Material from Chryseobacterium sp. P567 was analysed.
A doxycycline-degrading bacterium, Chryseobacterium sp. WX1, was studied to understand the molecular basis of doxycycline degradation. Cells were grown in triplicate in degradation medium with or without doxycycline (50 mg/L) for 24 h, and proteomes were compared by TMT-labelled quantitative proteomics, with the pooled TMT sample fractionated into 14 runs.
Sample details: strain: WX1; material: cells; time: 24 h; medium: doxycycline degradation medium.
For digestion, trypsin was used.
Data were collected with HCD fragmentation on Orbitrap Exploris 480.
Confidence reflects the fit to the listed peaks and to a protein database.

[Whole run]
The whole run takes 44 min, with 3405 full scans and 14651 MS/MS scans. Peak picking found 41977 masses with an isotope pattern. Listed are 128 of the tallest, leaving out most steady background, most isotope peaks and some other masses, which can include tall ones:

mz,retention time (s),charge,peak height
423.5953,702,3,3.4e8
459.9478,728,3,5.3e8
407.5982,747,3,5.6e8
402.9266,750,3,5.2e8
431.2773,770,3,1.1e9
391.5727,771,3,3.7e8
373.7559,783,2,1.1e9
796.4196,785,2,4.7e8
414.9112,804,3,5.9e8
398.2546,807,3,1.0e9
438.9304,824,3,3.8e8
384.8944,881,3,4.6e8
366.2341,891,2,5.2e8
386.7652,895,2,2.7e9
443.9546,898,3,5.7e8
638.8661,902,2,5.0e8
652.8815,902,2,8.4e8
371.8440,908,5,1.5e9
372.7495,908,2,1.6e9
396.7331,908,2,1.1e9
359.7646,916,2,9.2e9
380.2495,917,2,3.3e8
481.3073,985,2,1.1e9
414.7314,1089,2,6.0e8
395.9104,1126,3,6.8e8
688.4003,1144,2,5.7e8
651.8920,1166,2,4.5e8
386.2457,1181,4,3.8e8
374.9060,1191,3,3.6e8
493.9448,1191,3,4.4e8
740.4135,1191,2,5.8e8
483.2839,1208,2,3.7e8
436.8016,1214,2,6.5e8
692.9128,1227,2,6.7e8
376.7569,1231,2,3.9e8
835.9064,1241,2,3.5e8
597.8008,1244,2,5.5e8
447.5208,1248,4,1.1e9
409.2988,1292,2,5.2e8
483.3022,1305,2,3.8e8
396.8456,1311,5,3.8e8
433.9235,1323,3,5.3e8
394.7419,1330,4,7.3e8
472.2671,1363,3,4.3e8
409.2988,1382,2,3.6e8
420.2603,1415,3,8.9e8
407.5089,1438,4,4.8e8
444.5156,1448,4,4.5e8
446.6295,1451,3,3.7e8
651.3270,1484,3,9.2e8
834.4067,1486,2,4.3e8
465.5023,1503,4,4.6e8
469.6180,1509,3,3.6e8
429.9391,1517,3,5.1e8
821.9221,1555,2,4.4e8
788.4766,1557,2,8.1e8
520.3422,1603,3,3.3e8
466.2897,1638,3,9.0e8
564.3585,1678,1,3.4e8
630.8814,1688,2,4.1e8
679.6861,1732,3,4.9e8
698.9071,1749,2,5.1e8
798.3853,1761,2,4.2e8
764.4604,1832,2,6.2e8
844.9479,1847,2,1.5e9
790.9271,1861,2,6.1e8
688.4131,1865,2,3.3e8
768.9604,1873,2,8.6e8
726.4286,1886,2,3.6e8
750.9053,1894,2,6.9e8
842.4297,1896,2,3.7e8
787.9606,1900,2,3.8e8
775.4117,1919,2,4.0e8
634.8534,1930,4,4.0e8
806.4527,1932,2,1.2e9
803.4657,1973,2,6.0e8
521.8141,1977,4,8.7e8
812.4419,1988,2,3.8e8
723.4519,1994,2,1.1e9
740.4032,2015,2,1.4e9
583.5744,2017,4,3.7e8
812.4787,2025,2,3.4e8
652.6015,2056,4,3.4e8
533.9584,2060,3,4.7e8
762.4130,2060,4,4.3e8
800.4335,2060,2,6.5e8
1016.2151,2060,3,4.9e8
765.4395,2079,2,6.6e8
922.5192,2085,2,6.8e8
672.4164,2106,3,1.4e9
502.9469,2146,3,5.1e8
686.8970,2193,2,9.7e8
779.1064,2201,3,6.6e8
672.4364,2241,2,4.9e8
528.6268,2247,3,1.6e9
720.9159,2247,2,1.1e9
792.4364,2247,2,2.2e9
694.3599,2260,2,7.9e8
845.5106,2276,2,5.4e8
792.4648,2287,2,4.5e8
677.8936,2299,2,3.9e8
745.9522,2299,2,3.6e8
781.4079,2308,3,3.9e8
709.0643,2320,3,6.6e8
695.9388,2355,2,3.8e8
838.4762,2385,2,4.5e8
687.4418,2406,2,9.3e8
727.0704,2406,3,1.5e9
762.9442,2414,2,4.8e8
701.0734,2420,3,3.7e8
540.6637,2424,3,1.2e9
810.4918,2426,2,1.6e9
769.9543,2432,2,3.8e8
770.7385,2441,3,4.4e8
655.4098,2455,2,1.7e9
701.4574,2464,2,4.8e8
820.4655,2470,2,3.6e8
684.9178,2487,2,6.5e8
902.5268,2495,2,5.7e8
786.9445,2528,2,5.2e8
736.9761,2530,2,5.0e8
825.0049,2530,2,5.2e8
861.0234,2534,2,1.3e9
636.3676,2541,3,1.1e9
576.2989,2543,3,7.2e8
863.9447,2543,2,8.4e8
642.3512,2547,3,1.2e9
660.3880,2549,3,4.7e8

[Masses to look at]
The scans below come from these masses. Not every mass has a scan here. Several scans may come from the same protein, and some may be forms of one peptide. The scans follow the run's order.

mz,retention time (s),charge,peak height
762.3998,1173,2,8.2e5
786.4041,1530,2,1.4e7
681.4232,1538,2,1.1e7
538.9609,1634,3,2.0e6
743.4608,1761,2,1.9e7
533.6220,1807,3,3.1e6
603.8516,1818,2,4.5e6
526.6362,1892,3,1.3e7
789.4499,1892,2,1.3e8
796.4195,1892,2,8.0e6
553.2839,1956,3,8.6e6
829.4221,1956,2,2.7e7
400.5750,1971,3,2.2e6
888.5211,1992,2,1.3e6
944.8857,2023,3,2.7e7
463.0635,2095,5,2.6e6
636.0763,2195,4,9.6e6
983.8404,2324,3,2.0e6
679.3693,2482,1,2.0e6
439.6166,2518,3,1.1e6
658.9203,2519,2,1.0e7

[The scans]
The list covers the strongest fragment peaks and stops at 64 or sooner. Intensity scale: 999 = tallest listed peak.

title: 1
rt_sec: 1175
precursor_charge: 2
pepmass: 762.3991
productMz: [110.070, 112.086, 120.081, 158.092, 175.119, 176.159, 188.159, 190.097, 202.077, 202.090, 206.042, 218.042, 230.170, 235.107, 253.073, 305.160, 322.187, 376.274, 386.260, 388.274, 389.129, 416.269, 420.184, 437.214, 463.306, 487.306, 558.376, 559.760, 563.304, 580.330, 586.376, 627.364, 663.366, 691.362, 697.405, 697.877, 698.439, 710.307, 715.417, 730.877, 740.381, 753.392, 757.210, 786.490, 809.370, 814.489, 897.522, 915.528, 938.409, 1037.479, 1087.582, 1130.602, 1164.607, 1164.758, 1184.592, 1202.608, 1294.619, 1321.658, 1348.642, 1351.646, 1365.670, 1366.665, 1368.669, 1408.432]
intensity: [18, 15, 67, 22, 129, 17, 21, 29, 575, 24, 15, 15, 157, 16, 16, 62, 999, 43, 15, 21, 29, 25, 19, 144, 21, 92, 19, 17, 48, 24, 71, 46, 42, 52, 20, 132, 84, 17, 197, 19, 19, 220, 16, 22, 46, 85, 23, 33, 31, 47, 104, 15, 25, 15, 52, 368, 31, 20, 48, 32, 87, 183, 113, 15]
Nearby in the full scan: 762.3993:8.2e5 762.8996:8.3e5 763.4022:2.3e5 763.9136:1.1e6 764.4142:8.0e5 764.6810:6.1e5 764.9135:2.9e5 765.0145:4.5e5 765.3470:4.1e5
Top hit: EK[TMT6plex]VEVTGDDFR
Confidence: 0.99
What each peak is: imm R-17 at 112.09 | imm F at 120.08 | y1-17 at 158.09 | y1 at 175.12 | cleaved tag at 230.17 | y2-17 at 305.16 | y2 at 322.19 | internal-TGDD at 389.13 | y3-17 at 420.18 | y3 at 437.21 | b2 at 487.31 | a3 at 558.38 | b3 at 586.38 | b4-18 at 697.41 | y10^2+ at 697.88 | y6 at 710.31 | b4 at 715.42 | prec-18^2+ at 753.39 | a5 at 786.49 | y7 at 809.37 | b5 at 814.49 | b6-18 at 897.52 | b6 at 915.53 | y9 at 1037.48 | b8 at 1087.58 | b9-18 at 1184.59 | b9 at 1202.61

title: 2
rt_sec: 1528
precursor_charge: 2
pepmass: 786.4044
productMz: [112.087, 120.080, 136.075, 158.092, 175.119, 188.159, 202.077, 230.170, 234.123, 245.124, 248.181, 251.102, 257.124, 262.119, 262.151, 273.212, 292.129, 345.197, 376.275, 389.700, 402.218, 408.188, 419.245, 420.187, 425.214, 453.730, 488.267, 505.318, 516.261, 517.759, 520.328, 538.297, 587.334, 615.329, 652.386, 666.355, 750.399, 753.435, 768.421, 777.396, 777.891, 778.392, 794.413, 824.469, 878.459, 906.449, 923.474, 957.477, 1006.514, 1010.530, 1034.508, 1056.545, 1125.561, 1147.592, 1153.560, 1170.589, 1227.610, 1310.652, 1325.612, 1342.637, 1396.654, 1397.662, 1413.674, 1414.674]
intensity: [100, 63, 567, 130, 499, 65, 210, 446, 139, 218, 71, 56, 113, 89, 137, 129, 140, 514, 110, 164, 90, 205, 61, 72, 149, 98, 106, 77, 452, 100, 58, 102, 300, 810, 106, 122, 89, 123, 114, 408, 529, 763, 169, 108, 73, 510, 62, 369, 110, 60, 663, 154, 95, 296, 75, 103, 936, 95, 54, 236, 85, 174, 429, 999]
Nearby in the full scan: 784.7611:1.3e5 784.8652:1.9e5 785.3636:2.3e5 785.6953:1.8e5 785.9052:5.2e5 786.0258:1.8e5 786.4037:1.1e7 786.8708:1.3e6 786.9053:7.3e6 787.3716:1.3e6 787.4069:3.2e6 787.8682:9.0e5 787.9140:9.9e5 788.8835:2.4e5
Top hit: [TMT6plex]-DGNVYQQIYSR
Confidence: 0.99
What each peak is: imm R-17 at 112.09 | imm Y at 136.08 | y1-17 at 158.09 | y1 at 175.12 | cleaved tag at 230.17 | y2-17 at 245.12 | internal-YS at 251.10 | internal-QQ at 257.12 | y2 at 262.15 | internal-YQ at 292.13 | b1 at 345.20 | b2 at 402.22 | y3-17 at 408.19 | internal-YQQ at 420.19 | y3 at 425.21 | a3 at 488.27 | b3 at 516.26 | y4 at 538.30 | a4 at 587.33 | b4 at 615.33 | y5 at 666.36 | a5 at 750.40 | prec-18^2+ at 777.40 | prec-17^2+ at 777.89 | b5 at 778.39 | y6 at 794.41 | a6 at 878.46 | b6 at 906.45 | y7 at 957.48 | a7 at 1006.51 | b7 at 1034.51 | y8 at 1056.55 | b8 at 1147.59 | y9-17 at 1153.56 | y9 at 1170.59 | y10 at 1227.61 | b9 at 1310.65

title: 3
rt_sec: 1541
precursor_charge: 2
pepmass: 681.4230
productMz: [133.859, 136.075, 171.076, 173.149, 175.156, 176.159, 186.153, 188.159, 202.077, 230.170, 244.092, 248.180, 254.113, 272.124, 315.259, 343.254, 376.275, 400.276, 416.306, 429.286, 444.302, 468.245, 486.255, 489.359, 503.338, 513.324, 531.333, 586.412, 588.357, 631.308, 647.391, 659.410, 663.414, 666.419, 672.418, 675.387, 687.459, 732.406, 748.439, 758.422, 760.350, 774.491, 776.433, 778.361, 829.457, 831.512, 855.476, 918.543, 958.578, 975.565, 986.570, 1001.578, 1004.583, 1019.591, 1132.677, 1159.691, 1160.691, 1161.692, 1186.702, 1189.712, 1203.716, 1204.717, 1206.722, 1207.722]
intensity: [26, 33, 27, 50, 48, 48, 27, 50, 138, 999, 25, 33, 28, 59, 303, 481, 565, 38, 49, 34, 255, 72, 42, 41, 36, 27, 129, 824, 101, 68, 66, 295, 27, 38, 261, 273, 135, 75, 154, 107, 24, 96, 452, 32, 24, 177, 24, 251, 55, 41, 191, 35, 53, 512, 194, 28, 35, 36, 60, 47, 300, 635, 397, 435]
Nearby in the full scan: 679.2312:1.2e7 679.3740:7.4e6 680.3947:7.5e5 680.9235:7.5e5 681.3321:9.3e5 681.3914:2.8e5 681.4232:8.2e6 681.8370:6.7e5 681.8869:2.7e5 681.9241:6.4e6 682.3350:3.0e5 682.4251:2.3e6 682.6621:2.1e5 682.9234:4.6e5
Top hit: [TMT6plex]-LTSGSTPIK[TMT6plex]
Confidence: 0.99
What each peak is: cleaved tag at 230.17 | a1 at 315.26 | b1 at 343.25 | y1 at 376.28 | a2 at 416.31 | b2 at 444.30 | y2 at 489.36 | a3 at 503.34 | b3-18 at 513.32 | b3 at 531.33 | y3 at 586.41 | b4 at 588.36 | a5 at 647.39 | prec-18^2+ at 672.42 | b5 at 675.39 | y4 at 687.46 | a6 at 748.44 | b6-18 at 758.42 | y5 at 774.49 | b6 at 776.43 | y6 at 831.51 | b7-18 at 855.48 | y7 at 918.54 | a8 at 958.58 | b8 at 986.57 | y8-18 at 1001.58 | y8 at 1019.59

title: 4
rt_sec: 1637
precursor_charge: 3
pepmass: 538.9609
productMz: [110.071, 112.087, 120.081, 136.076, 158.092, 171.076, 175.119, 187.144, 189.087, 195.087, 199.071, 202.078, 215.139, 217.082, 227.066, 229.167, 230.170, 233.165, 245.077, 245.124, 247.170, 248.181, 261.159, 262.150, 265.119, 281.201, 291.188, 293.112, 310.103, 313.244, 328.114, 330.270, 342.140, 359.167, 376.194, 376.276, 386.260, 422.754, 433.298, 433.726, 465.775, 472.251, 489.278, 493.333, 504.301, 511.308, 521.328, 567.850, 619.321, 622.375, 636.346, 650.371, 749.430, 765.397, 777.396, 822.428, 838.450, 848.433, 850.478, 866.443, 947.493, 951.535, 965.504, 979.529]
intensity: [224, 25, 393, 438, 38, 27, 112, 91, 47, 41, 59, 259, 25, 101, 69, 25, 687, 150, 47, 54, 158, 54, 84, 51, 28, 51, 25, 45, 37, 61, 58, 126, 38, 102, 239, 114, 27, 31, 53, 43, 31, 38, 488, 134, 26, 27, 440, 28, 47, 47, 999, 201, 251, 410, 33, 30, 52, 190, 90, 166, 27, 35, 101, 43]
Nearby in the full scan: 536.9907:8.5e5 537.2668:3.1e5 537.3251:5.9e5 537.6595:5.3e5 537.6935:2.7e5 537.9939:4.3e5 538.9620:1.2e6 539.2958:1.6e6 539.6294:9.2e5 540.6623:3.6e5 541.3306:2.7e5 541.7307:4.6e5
Top hit: K[TMT6plex]YEDTLFLNSR
Confidence: 0.98
What each peak is: imm R-17 at 112.09 | imm F at 120.08 | imm Y at 136.08 | y1-17 at 158.09 | y1 at 175.12 | internal-TL-28 at 187.14 | internal-DT-28 at 189.09 | internal-DT-18 at 199.07 | internal-TL at 215.14 | internal-DT at 217.08 | internal-ED-18 at 227.07 | cleaved tag at 230.17 | internal-LF-28 at 233.17 | internal-ED at 245.08 | y2-17 at 245.12 | internal-LF at 261.16 | y2 at 262.15 | internal-YE-28 at 265.12 | internal-YE at 293.11 | a1 at 330.27 | y3-17 at 359.17 | y3 at 376.19 | b5^2+ at 433.73 | y4-17 at 472.25 | y4 at 489.28 | a2 at 493.33 | b2-17 at 504.30 | b2 at 521.33 | y5-17 at 619.32 | a3 at 622.38 | y5 at 636.35 | b3 at 650.37 | y6 at 749.43 | b4 at 765.40 | a5 at 838.45 | b5-18 at 848.43 | y7 at 850.48 | b5 at 866.44 | y8-18 at 947.49 | a6 at 951.54 | y8 at 965.50 | b6 at 979.53

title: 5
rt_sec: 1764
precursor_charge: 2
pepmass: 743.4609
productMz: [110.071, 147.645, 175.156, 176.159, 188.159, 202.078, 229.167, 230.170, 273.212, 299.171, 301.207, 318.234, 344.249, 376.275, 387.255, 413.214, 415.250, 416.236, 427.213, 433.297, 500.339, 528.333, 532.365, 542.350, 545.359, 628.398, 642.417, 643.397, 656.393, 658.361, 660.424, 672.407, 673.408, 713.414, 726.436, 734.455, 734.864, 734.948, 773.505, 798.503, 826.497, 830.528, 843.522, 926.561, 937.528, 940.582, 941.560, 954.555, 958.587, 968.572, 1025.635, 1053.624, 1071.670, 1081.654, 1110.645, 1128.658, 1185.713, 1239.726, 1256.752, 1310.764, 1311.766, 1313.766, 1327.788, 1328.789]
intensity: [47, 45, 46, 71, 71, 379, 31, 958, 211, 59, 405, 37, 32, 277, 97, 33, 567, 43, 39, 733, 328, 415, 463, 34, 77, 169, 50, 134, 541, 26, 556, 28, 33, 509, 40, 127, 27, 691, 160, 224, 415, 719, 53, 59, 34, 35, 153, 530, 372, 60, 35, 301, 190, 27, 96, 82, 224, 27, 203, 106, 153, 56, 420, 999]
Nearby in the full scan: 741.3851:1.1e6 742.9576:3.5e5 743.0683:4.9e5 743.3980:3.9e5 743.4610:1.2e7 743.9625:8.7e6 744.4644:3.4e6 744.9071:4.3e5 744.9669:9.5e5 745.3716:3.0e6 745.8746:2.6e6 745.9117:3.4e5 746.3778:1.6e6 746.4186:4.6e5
Top hit: [TMT6plex]-ANLQGIQVGK[TMT6plex]
Confidence: 0.99
What each peak is: cleaved tag at 230.17 | a1 at 273.21 | internal-LQG at 299.17 | b1 at 301.21 | y1 at 376.28 | y5^2+ at 387.26 | internal-NLQG at 413.21 | b2 at 415.25 | y2 at 433.30 | a3 at 500.34 | b3 at 528.33 | y3 at 532.37 | a4 at 628.40 | y4-18 at 642.42 | y4-17 at 643.40 | b4 at 656.39 | y4 at 660.42 | b5 at 713.41 | prec-18^2+ at 734.46 | prec-17^2+ at 734.95 | y5 at 773.51 | a6 at 798.50 | b6 at 826.50 | y6 at 830.53 | a7 at 926.56 | b7-17 at 937.53 | y7-17 at 941.56 | b7 at 954.56 | y7 at 958.59 | a8 at 1025.64 | b8 at 1053.62 | y8 at 1071.67 | b9 at 1110.65 | y9 at 1185.71

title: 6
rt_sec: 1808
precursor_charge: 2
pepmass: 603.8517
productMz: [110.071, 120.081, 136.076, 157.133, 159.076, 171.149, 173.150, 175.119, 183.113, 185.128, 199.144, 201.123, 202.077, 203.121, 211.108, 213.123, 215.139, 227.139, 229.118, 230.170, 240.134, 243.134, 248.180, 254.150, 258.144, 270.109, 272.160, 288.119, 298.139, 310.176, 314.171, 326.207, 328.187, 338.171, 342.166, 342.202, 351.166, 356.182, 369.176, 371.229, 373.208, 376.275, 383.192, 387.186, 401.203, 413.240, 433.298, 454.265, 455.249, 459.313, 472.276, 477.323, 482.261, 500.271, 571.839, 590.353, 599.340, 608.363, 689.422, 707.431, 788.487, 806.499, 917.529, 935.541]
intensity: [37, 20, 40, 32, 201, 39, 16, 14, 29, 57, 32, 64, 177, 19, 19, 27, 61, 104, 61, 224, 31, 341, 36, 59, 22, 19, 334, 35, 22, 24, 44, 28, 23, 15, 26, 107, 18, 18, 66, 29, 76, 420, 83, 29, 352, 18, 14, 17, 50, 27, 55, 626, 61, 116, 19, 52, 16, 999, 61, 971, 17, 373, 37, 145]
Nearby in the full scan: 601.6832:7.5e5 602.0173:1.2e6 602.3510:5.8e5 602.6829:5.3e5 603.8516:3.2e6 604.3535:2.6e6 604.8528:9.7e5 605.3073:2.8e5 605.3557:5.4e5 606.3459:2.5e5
Top hit: SALEVVMTK[TMT6plex]
Confidence: 0.99
What each peak is: internal-AL-28 at 157.13 | b2 at 159.08 | internal-VV-28 at 171.15 | internal-AL at 185.13 | internal-VV at 199.14 | internal-EV-28 at 201.12 | internal-EV-18 at 211.11 | internal-LE-28 at 215.14 | internal-EV at 229.12 | cleaved tag at 230.17 | internal-LE at 243.13 | b3-18 at 254.15 | b3 at 272.16 | internal-EVV-18 at 310.18 | internal-ALE at 314.17 | internal-EVV at 328.19 | internal-LEV at 342.20 | a4 at 373.21 | y1 at 376.28 | b4-18 at 383.19 | b4 at 401.20 | internal-ALEV at 413.24 | y2-18 at 459.31 | a5 at 472.28 | y2 at 477.32 | b5-18 at 482.26 | b5 at 500.27 | y3-18 at 590.35 | b6 at 599.34 | y3 at 608.36 | y4-18 at 689.42 | y4 at 707.43 | y5-18 at 788.49 | y5 at 806.50 | y6-18 at 917.53 | y6 at 935.54

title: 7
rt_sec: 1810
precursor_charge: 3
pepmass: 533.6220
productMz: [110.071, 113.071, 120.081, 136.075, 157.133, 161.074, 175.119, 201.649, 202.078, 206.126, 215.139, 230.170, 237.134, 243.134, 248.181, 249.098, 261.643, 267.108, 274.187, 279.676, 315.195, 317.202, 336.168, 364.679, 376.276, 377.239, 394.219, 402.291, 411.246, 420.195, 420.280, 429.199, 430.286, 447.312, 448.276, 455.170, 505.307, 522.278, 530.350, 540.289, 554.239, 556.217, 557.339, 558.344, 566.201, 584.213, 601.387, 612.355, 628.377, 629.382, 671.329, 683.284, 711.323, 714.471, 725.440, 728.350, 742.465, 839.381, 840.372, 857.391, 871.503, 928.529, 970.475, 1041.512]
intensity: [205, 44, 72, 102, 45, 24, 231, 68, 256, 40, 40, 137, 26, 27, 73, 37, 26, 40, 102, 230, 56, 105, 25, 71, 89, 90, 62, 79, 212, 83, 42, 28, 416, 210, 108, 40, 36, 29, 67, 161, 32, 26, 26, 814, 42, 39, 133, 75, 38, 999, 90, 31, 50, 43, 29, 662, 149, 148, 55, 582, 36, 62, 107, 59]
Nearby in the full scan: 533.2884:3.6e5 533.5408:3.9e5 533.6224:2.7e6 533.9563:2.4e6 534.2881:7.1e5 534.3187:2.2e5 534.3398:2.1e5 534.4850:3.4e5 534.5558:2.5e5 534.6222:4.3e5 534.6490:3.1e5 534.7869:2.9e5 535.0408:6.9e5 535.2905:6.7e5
Top hit: [TMT6plex]-SIQALEGMEHVR
Confidence: 0.99
What each peak is: imm H at 110.07 | y1 at 175.12 | y3^2+ at 206.13 | internal-LE-28 at 215.14 | cleaved tag at 230.17 | internal-HV at 237.13 | internal-LE at 243.13 | internal-EH-18 at 249.10 | y4-18^2+ at 261.64 | internal-EH at 267.11 | y2 at 274.19 | b1 at 317.20 | y5^2+ at 336.17 | y6^2+ at 364.68 | y3-17 at 394.22 | a2 at 402.29 | y3 at 411.25 | y7-18^2+ at 420.20 | y7^2+ at 429.20 | b2 at 430.29 | internal-GMEH at 455.17 | y4-18 at 522.28 | a3 at 530.35 | y4 at 540.29 | b3 at 558.34 | a4 at 601.39 | b4-17 at 612.36 | b4 at 629.38 | y5 at 671.33 | y6-17 at 711.32 | a5 at 714.47 | b5-17 at 725.44 | y6 at 728.35 | b5 at 742.47 | y7-18 at 839.38 | y7-17 at 840.37 | y7 at 857.39 | b6 at 871.50 | b7 at 928.53 | y8 at 970.48 | y9 at 1041.51

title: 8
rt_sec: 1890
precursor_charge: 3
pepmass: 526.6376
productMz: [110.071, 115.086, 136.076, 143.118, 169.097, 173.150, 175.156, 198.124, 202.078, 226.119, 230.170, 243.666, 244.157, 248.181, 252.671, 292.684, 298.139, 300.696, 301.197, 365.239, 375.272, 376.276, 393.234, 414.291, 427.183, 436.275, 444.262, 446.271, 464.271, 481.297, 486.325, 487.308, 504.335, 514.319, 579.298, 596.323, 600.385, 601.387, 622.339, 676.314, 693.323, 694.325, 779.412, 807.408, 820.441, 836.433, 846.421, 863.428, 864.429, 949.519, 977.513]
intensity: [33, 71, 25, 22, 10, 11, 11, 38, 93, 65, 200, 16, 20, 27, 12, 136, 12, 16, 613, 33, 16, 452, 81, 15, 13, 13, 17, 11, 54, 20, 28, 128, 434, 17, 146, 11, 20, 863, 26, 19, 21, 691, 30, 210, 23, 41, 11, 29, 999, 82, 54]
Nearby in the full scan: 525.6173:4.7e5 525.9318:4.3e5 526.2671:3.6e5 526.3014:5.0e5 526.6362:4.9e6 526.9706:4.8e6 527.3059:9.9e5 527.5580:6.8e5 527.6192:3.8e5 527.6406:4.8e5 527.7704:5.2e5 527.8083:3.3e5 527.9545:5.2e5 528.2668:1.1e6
Top hit: [TMT6plex]-YADDLGIPQK[TMT6plex]
Confidence: 0.99
What each peak is: imm Y at 136.08 | internal-PQ-28 at 198.12 | internal-PQ at 226.12 | cleaved tag at 230.17 | y2-17^2+ at 244.16 | y2^2+ at 252.67 | y3-17^2+ at 292.68 | y3^2+ at 301.20 | a1 at 365.24 | y1 at 376.28 | b1 at 393.23 | a2 at 436.28 | b2 at 464.27 | y2-18 at 486.33 | y2-17 at 487.31 | y2 at 504.34 | b3 at 579.30 | y3 at 601.39 | b4-18 at 676.31 | b4 at 694.33 | a5 at 779.41 | b5 at 807.41 | a6 at 836.43 | b6-18 at 846.42 | b6 at 864.43 | a7 at 949.52 | b7 at 977.51

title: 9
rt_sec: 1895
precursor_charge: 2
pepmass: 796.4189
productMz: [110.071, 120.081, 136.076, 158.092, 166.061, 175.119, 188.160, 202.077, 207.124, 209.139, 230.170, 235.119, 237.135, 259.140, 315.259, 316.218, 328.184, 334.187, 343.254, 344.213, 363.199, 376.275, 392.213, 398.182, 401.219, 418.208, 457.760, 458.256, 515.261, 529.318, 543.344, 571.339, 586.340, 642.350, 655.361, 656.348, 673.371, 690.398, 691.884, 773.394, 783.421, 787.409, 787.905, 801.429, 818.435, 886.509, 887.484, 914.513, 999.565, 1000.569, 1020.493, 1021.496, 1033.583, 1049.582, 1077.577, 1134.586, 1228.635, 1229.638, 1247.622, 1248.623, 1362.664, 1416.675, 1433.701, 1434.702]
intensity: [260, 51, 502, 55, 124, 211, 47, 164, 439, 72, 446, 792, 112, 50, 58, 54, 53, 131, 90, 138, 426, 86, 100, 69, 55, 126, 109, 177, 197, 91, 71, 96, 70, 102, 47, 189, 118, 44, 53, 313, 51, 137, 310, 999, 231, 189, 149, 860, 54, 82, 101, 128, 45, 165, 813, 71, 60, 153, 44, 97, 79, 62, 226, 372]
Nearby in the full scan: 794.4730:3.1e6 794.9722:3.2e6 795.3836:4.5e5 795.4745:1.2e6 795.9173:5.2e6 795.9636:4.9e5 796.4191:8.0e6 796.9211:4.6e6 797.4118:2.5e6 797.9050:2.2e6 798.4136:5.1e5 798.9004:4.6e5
Top hit: [TMT6plex]-NNISDLINDSTR selected as M+1
Confidence: 0.99
What each peak is: y1-17 at 158.09 | y1 at 175.12 | cleaved tag at 230.17 | y2-17 at 259.14 | a1 at 316.22 | b1 at 344.21 | y3 at 363.20 | b2 at 458.26 | a3 at 543.34 | b3 at 571.34 | b5 at 773.39 | prec-17^2+ at 787.41 | prec-17^2+ isotope at 787.91 | y7 at 818.44 | b7 at 999.57 | b7 isotope at 1000.57 | y9 at 1020.49 | y9 isotope at 1021.50 | b9 at 1228.64 | b9 isotope at 1229.64 | y11 at 1247.62 | y11 isotope at 1248.62

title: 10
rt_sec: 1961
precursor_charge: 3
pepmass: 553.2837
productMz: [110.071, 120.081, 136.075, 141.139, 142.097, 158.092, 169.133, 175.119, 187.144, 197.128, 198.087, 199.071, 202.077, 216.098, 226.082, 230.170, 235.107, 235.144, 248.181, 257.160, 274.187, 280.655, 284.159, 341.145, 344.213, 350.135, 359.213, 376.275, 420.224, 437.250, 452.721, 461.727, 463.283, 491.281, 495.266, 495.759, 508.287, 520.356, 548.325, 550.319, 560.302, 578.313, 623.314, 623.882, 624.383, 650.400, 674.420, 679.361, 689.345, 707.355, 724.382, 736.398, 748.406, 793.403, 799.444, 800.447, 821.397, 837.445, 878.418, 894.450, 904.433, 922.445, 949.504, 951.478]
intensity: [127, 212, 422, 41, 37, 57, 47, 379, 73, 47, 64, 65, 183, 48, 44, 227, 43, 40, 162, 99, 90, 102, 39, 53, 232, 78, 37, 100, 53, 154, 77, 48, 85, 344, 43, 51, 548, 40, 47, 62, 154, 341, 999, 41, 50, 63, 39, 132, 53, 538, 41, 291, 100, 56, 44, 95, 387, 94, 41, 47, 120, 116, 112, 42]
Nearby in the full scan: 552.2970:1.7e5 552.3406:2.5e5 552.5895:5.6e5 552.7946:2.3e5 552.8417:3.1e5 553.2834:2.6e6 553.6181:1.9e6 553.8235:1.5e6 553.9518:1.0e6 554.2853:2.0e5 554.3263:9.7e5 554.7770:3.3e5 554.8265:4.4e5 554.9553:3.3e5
Top hit: [TMT6plex]-NFSENTLDAYVR
Confidence: 0.99
What each peak is: imm F at 120.08 | imm Y at 136.08 | y1-17 at 158.09 | y1 at 175.12 | internal-NT-18 at 198.09 | internal-NT at 216.10 | cleaved tag at 230.17 | internal-FS at 235.11 | y2-17 at 257.16 | y2 at 274.19 | b1 at 344.21 | internal-DAY at 350.14 | y3-17 at 420.22 | y3 at 437.25 | a2 at 463.28 | b2 at 491.28 | y4 at 508.29 | a3 at 550.32 | b3-18 at 560.30 | b3 at 578.31 | y5 at 623.31 | a4 at 679.36 | b4-18 at 689.35 | b4 at 707.36 | y6 at 736.40 | a5 at 793.40 | b5 at 821.40 | y7 at 837.45 | a6 at 894.45 | b6-18 at 904.43 | b6 at 922.45

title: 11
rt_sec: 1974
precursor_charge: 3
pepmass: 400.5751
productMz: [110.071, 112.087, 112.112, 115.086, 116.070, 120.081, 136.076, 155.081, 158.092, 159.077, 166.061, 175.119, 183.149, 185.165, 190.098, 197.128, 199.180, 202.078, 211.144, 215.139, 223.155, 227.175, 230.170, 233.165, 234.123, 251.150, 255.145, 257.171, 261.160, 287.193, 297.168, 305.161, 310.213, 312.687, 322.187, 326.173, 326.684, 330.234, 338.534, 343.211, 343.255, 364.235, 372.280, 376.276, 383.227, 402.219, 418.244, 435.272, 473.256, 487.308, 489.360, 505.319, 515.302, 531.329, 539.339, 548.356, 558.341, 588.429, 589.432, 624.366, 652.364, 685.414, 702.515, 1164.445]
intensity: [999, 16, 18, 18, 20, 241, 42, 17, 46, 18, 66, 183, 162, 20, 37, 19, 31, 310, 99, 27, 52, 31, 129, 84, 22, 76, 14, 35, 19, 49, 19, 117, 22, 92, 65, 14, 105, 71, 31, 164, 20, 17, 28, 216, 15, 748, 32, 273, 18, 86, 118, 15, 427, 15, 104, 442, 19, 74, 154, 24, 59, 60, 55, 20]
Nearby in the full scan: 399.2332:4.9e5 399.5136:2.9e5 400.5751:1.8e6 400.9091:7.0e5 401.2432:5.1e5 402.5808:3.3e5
Top hit: [TMT6plex]-GDIHLLFR
Confidence: 0.99
What each peak is: imm H at 110.07 | imm R-17 at 112.09 | imm F at 120.08 | y1-17 at 158.09 | y1 at 175.12 | internal-LL-28 at 199.18 | internal-IH-28 at 223.16 | internal-LL at 227.18 | cleaved tag at 230.17 | internal-LF-28 at 233.17 | internal-IH at 251.15 | internal-LF at 261.16 | b1 at 287.19 | y2-17 at 305.16 | y2 at 322.19 | b4^2+ at 326.68 | y5^2+ at 343.21 | internal-IHL at 364.24 | b5^2+ at 383.23 | b2 at 402.22 | y3-17 at 418.24 | y3 at 435.27 | a3 at 487.31 | b3 at 515.30 | y4-17 at 531.33 | y4 at 548.36 | a4 at 624.37 | b4 at 652.36 | y5 at 685.41

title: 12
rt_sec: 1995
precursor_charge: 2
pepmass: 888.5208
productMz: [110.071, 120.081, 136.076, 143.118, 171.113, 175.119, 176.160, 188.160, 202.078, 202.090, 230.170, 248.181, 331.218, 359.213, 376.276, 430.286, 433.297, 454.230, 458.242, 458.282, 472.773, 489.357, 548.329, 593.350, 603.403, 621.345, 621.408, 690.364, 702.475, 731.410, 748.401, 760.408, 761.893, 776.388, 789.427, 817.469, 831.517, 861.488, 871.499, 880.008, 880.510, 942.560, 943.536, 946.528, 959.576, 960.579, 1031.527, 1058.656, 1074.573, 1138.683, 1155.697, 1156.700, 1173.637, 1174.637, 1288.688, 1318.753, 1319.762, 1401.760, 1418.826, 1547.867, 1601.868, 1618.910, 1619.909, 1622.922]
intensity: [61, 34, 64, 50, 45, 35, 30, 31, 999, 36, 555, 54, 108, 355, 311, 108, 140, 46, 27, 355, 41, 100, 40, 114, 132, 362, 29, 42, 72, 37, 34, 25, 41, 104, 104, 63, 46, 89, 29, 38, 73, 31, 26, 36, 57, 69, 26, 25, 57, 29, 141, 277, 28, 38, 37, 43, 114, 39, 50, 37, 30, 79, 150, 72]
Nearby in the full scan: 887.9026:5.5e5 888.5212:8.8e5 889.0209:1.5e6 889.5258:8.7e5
Top hit: [TMT6plex]-EVYPVQEVNLK[TMT6plex]
Confidence: 0.99
What each peak is: imm Y at 136.08 | cleaved tag at 230.17 | a1 at 331.22 | b1 at 359.21 | y1 at 376.28 | a2 at 430.29 | internal-PVQE at 454.23 | b2 at 458.28 | y2 at 489.36 | a3 at 593.35 | y3 at 603.40 | b3 at 621.35 | y4 at 702.48 | b5 at 817.47 | y5 at 831.52 | prec-17^2+ at 880.01 | prec-17^2+ isotope at 880.51 | y6 at 959.58 | y6 isotope at 960.58 | b7 at 1074.57 | y8 at 1155.70 | b8 at 1173.64 | b8 isotope at 1174.64 | y9 at 1318.75

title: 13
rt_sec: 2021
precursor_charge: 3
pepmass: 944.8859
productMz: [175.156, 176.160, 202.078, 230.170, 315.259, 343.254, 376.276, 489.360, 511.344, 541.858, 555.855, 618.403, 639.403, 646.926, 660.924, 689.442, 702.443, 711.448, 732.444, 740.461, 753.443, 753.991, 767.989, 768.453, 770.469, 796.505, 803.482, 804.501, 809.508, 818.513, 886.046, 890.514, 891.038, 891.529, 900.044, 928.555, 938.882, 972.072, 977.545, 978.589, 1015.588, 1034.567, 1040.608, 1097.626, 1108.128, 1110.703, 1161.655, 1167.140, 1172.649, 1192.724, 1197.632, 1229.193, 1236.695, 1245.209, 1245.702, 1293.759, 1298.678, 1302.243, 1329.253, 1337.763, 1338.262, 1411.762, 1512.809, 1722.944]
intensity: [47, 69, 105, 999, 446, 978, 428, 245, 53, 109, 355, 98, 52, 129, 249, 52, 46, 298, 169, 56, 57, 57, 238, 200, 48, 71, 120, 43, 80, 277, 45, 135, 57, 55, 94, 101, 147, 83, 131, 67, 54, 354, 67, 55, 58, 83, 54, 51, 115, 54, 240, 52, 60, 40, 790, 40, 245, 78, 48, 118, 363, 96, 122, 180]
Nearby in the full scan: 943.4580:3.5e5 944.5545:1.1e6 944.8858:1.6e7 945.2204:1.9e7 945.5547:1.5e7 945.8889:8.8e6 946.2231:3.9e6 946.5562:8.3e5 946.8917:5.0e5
Top hit: [TMT6plex]-LPAQNK[TMT6plex]PITLTYGSSANEIK[TMT6plex]
Confidence: 0.99
What each peak is: cleaved tag at 230.17 | a1 at 315.26 | b1 at 343.25 | y1 at 376.28 | y2 at 489.36 | b3 at 511.34 | b6^2+ at 555.86 | y3 at 618.40 | b4 at 639.40 | b8^2+ at 660.92 | b9-18^2+ at 702.44 | b9^2+ at 711.45 | y4 at 732.44 | b5 at 753.44 | b10^2+ at 767.99 | internal-PAQNK[TMT6plex] at 768.45 | y5 at 803.48 | b11-18^2+ at 809.51 | b11^2+ at 818.51 | y6 at 890.51 | b12-18^2+ at 891.04 | b12-17^2+ at 891.53 | b12^2+ at 900.04 | b13^2+ at 928.56 | prec-18^3+ at 938.88 | b14^2+ at 972.07 | y7 at 977.55 | b15^2+ at 1015.59 | y8 at 1034.57 | y15^2+ at 1040.61 | y16^2+ at 1097.63 | b17^2+ at 1108.13 | b6 at 1110.70 | y17^2+ at 1161.66 | b18^2+ at 1172.65 | y9 at 1197.63 | b19^2+ at 1229.19 | y19-18^2+ at 1236.70 | y19^2+ at 1245.70 | y10 at 1298.68 | y11 at 1411.76 | y12 at 1512.81 | y14 at 1722.94

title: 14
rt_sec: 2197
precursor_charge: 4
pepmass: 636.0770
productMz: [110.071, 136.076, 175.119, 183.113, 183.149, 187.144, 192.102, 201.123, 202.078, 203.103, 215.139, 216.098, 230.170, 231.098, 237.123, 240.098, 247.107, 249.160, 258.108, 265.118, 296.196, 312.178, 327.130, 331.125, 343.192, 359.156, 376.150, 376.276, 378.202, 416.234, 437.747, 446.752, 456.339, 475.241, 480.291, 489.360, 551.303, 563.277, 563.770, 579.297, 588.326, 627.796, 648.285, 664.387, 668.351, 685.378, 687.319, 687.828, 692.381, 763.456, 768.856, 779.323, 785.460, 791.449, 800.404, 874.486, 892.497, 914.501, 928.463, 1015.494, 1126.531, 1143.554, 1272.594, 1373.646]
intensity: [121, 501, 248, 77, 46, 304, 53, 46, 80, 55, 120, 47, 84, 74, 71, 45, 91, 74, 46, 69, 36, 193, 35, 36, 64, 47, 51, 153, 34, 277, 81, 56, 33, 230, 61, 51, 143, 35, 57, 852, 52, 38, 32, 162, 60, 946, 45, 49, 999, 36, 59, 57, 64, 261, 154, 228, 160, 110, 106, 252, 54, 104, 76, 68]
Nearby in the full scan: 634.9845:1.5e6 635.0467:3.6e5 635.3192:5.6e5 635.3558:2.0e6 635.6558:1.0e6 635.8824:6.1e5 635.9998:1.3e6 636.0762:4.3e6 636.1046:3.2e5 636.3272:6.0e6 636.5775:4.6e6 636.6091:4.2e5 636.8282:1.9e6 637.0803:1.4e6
Top hit: [TMT6plex]-GEYLVTLYTEQSQDPIYHR
Confidence: 0.99
What each peak is: imm H at 110.07 | imm Y at 136.08 | y1 at 175.12 | internal-VT-18 at 183.11 | internal-TL-28 at 187.14 | internal-VT at 201.12 | internal-TE-28 at 203.10 | internal-TL at 215.14 | internal-QS at 216.10 | cleaved tag at 230.17 | internal-TE at 231.10 | internal-YT-28 at 237.12 | internal-EQ-18 at 240.10 | internal-YT-18 at 247.11 | internal-EQ at 258.11 | internal-YT at 265.12 | y2 at 312.18 | internal-SQD at 331.13 | y5^2+ at 343.19 | internal-TEQ at 359.16 | internal-TLY at 378.20 | b2 at 416.23 | y3 at 475.24 | a3 at 551.30 | y9-18^2+ at 563.28 | y9-17^2+ at 563.77 | b3 at 579.30 | y4 at 588.33 | y10-18^2+ at 627.80 | a4 at 664.39 | y5-17 at 668.35 | y5 at 685.38 | y11^2+ at 687.32 | b4 at 692.38 | a5 at 763.46 | y12^2+ at 768.86 | b5 at 791.45 | y6 at 800.40 | b6-18 at 874.49 | b6 at 892.50 | y7 at 928.46 | y8 at 1015.49 | y9-17 at 1126.53 | y9 at 1143.55 | y10 at 1272.59 | y11 at 1373.65

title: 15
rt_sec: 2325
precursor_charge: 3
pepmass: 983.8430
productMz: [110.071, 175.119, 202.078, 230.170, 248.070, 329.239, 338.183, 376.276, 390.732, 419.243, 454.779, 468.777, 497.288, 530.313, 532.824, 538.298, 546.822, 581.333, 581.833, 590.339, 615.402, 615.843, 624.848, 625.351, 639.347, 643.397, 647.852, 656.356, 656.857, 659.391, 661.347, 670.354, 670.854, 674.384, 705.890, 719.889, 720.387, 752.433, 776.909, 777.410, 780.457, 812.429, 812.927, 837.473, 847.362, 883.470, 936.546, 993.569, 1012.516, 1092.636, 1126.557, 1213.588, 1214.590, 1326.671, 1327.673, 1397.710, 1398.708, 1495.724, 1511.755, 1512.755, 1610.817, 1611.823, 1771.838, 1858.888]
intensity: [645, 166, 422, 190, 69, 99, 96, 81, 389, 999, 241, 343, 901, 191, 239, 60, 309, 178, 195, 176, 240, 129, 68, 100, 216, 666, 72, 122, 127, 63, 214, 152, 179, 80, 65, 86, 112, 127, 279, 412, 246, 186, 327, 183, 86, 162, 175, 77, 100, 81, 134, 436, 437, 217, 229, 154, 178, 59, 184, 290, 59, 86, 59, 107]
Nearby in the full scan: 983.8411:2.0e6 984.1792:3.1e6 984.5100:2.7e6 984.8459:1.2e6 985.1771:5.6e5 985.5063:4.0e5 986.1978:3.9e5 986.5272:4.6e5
Top hit: [TMT6plex]-VSGGLHGVGVSC[Carbamidomethyl]VNALSNEMITTVYR
Confidence: 0.99
What each peak is: imm H at 110.07 | y1 at 175.12 | cleaved tag at 230.17 | internal-SC[Carbamidomethyl] at 248.07 | b1 at 329.24 | y2 at 338.18 | b6^2+ at 390.73 | b7^2+ at 419.24 | b8^2+ at 468.78 | b9^2+ at 497.29 | b4 at 530.31 | y4 at 538.30 | b10^2+ at 546.82 | b11-18^2+ at 581.33 | b11-18^2+ isotope at 581.83 | b11^2+ at 590.34 | a5 at 615.40 | y5 at 639.35 | b5 at 643.40 | b12-18^2+ at 661.35 | b12^2+ at 670.35 | b12^2+ isotope at 670.85 | b13^2+ at 719.89 | b13^2+ isotope at 720.39 | y6 at 752.43 | b14^2+ at 776.91 | b14^2+ isotope at 777.41 | b6 at 780.46 | b15^2+ at 812.43 | b15^2+ isotope at 812.93 | b7 at 837.47 | y7 at 883.47 | b8 at 936.55 | b9 at 993.57 | y8 at 1012.52 | b10 at 1092.64 | y9 at 1126.56 | y10 at 1213.59 | y10 isotope at 1214.59 | y11 at 1326.67 | y11 isotope at 1327.67 | y12 at 1397.71 | y12 isotope at 1398.71 | y13 at 1511.76 | y13 isotope at 1512.76 | y14 at 1610.82 | y14 isotope at 1611.82

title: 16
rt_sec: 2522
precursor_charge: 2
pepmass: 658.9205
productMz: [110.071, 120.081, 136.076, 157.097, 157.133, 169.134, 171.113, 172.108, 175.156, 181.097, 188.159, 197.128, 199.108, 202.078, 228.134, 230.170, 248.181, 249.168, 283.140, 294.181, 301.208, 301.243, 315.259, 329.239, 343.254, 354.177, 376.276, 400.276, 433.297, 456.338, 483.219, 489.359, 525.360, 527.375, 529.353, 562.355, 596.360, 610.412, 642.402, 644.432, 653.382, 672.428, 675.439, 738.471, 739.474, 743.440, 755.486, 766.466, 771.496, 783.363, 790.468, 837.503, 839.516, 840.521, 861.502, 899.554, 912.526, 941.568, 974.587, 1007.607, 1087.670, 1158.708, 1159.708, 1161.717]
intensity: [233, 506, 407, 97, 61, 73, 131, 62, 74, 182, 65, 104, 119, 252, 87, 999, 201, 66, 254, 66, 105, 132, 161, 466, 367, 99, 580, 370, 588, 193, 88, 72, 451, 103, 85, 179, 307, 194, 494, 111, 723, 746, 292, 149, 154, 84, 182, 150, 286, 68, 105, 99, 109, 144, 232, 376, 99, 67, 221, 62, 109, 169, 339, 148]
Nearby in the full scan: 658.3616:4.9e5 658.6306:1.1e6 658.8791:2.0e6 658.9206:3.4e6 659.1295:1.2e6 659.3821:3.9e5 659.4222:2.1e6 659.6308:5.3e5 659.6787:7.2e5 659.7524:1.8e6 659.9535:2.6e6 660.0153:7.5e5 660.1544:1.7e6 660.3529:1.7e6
Top hit: [TMT6plex]-LIADLWK[TMT6plex]
Confidence: 0.99
What each peak is: cleaved tag at 230.17 | a1 at 315.26 | b1 at 343.25 | y1 at 376.28 | b2 at 456.34 | b3 at 527.38 | y2 at 562.36 | b4 at 642.40 | y3 at 675.44 | b5 at 755.49 | y4 at 790.47 | y5 at 861.50 | b6 at 941.57 | y6 at 974.59

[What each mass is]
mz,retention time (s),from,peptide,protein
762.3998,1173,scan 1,EK[TMT6plex]VEVTGDDFR,gyrB
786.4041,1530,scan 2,[TMT6plex]-DGNVYQQIYSR,gyrB
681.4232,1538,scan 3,[TMT6plex]-LTSGSTPIK[TMT6plex],Vgr family protein (A0A411DJ85)
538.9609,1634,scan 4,K[TMT6plex]YEDTLFLNSR,xerD
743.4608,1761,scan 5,[TMT6plex]-ANLQGIQVGK[TMT6plex],Translocation/assembly module TamB (A0A411DKE7)
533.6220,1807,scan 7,[TMT6plex]-SIQALEGMEHVR,gyrB
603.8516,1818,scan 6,SALEVVMTK[TMT6plex],gyrB
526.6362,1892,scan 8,[TMT6plex]-YADDLGIPQK[TMT6plex],gyrB
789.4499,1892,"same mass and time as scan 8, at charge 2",[TMT6plex]-YADDLGIPQK[TMT6plex],gyrB
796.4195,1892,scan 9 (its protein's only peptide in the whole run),[TMT6plex]-NNISDLINDSTR selected as M+1,Recombinase (A0A411DIK4) (rests on one peptide)
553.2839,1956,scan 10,[TMT6plex]-NFSENTLDAYVR,xerD
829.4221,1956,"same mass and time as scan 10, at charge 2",[TMT6plex]-NFSENTLDAYVR,xerD
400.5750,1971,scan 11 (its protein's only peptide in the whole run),[TMT6plex]-GDIHLLFR,Sigma-54-dependent Fis family transcriptional regulator (A0A411DP93) (rests on one peptide)
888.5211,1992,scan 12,[TMT6plex]-EVYPVQEVNLK[TMT6plex],Translocation/assembly module TamB (A0A411DKE7)
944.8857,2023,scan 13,[TMT6plex]-LPAQNK[TMT6plex]PITLTYGSSANEIK[TMT6plex],Vgr family protein (A0A411DJ85)
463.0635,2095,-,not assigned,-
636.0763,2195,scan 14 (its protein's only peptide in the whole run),[TMT6plex]-GEYLVTLYTEQSQDPIYHR,PKD domain-containing protein (A0A411DN53) (rests on one peptide)
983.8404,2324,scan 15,[TMT6plex]-VSGGLHGVGVSC[Carbamidomethyl]VNALSNEMITTVYR,gyrB
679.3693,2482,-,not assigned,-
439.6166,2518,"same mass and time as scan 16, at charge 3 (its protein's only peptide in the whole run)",[TMT6plex]-LIADLWK[TMT6plex],DNA recombination protein RmuC (A0A411DNS2) (rests on one peptide)
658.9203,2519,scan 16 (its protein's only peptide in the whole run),[TMT6plex]-LIADLWK[TMT6plex],DNA recombination protein RmuC (A0A411DNS2) (rests on one peptide)

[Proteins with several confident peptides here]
- Scans 1, 2, 6, 7, 8 and 15: 6 peptides of DNA gyrase subunit B (gyrB, A0A411DLW2, Chryseobacterium indologenes). These scans cover residues 10-21, 89-97, 111-147 and 301-321 of its 644 residues.
- Scans 3 and 13: 2 peptides of Vgr family protein (EU348_04380, A0A411DJ85, Chryseobacterium indologenes). These scans cover residues 221-240 and 263-271 of its 643 residues.
- Scans 4 and 10: 2 peptides of Tyrosine recombinase XerC (xerD, A0A411DP27, Chryseobacterium indologenes). These scans cover residues 19-30 and 206-216 of its 304 residues.
- Scans 5 and 12: 2 peptides of Translocation/assembly module TamB (EU348_06300, A0A411DKE7, Chryseobacterium indologenes). These scans cover residues 602-611 and 752-762 of its 1675 residues.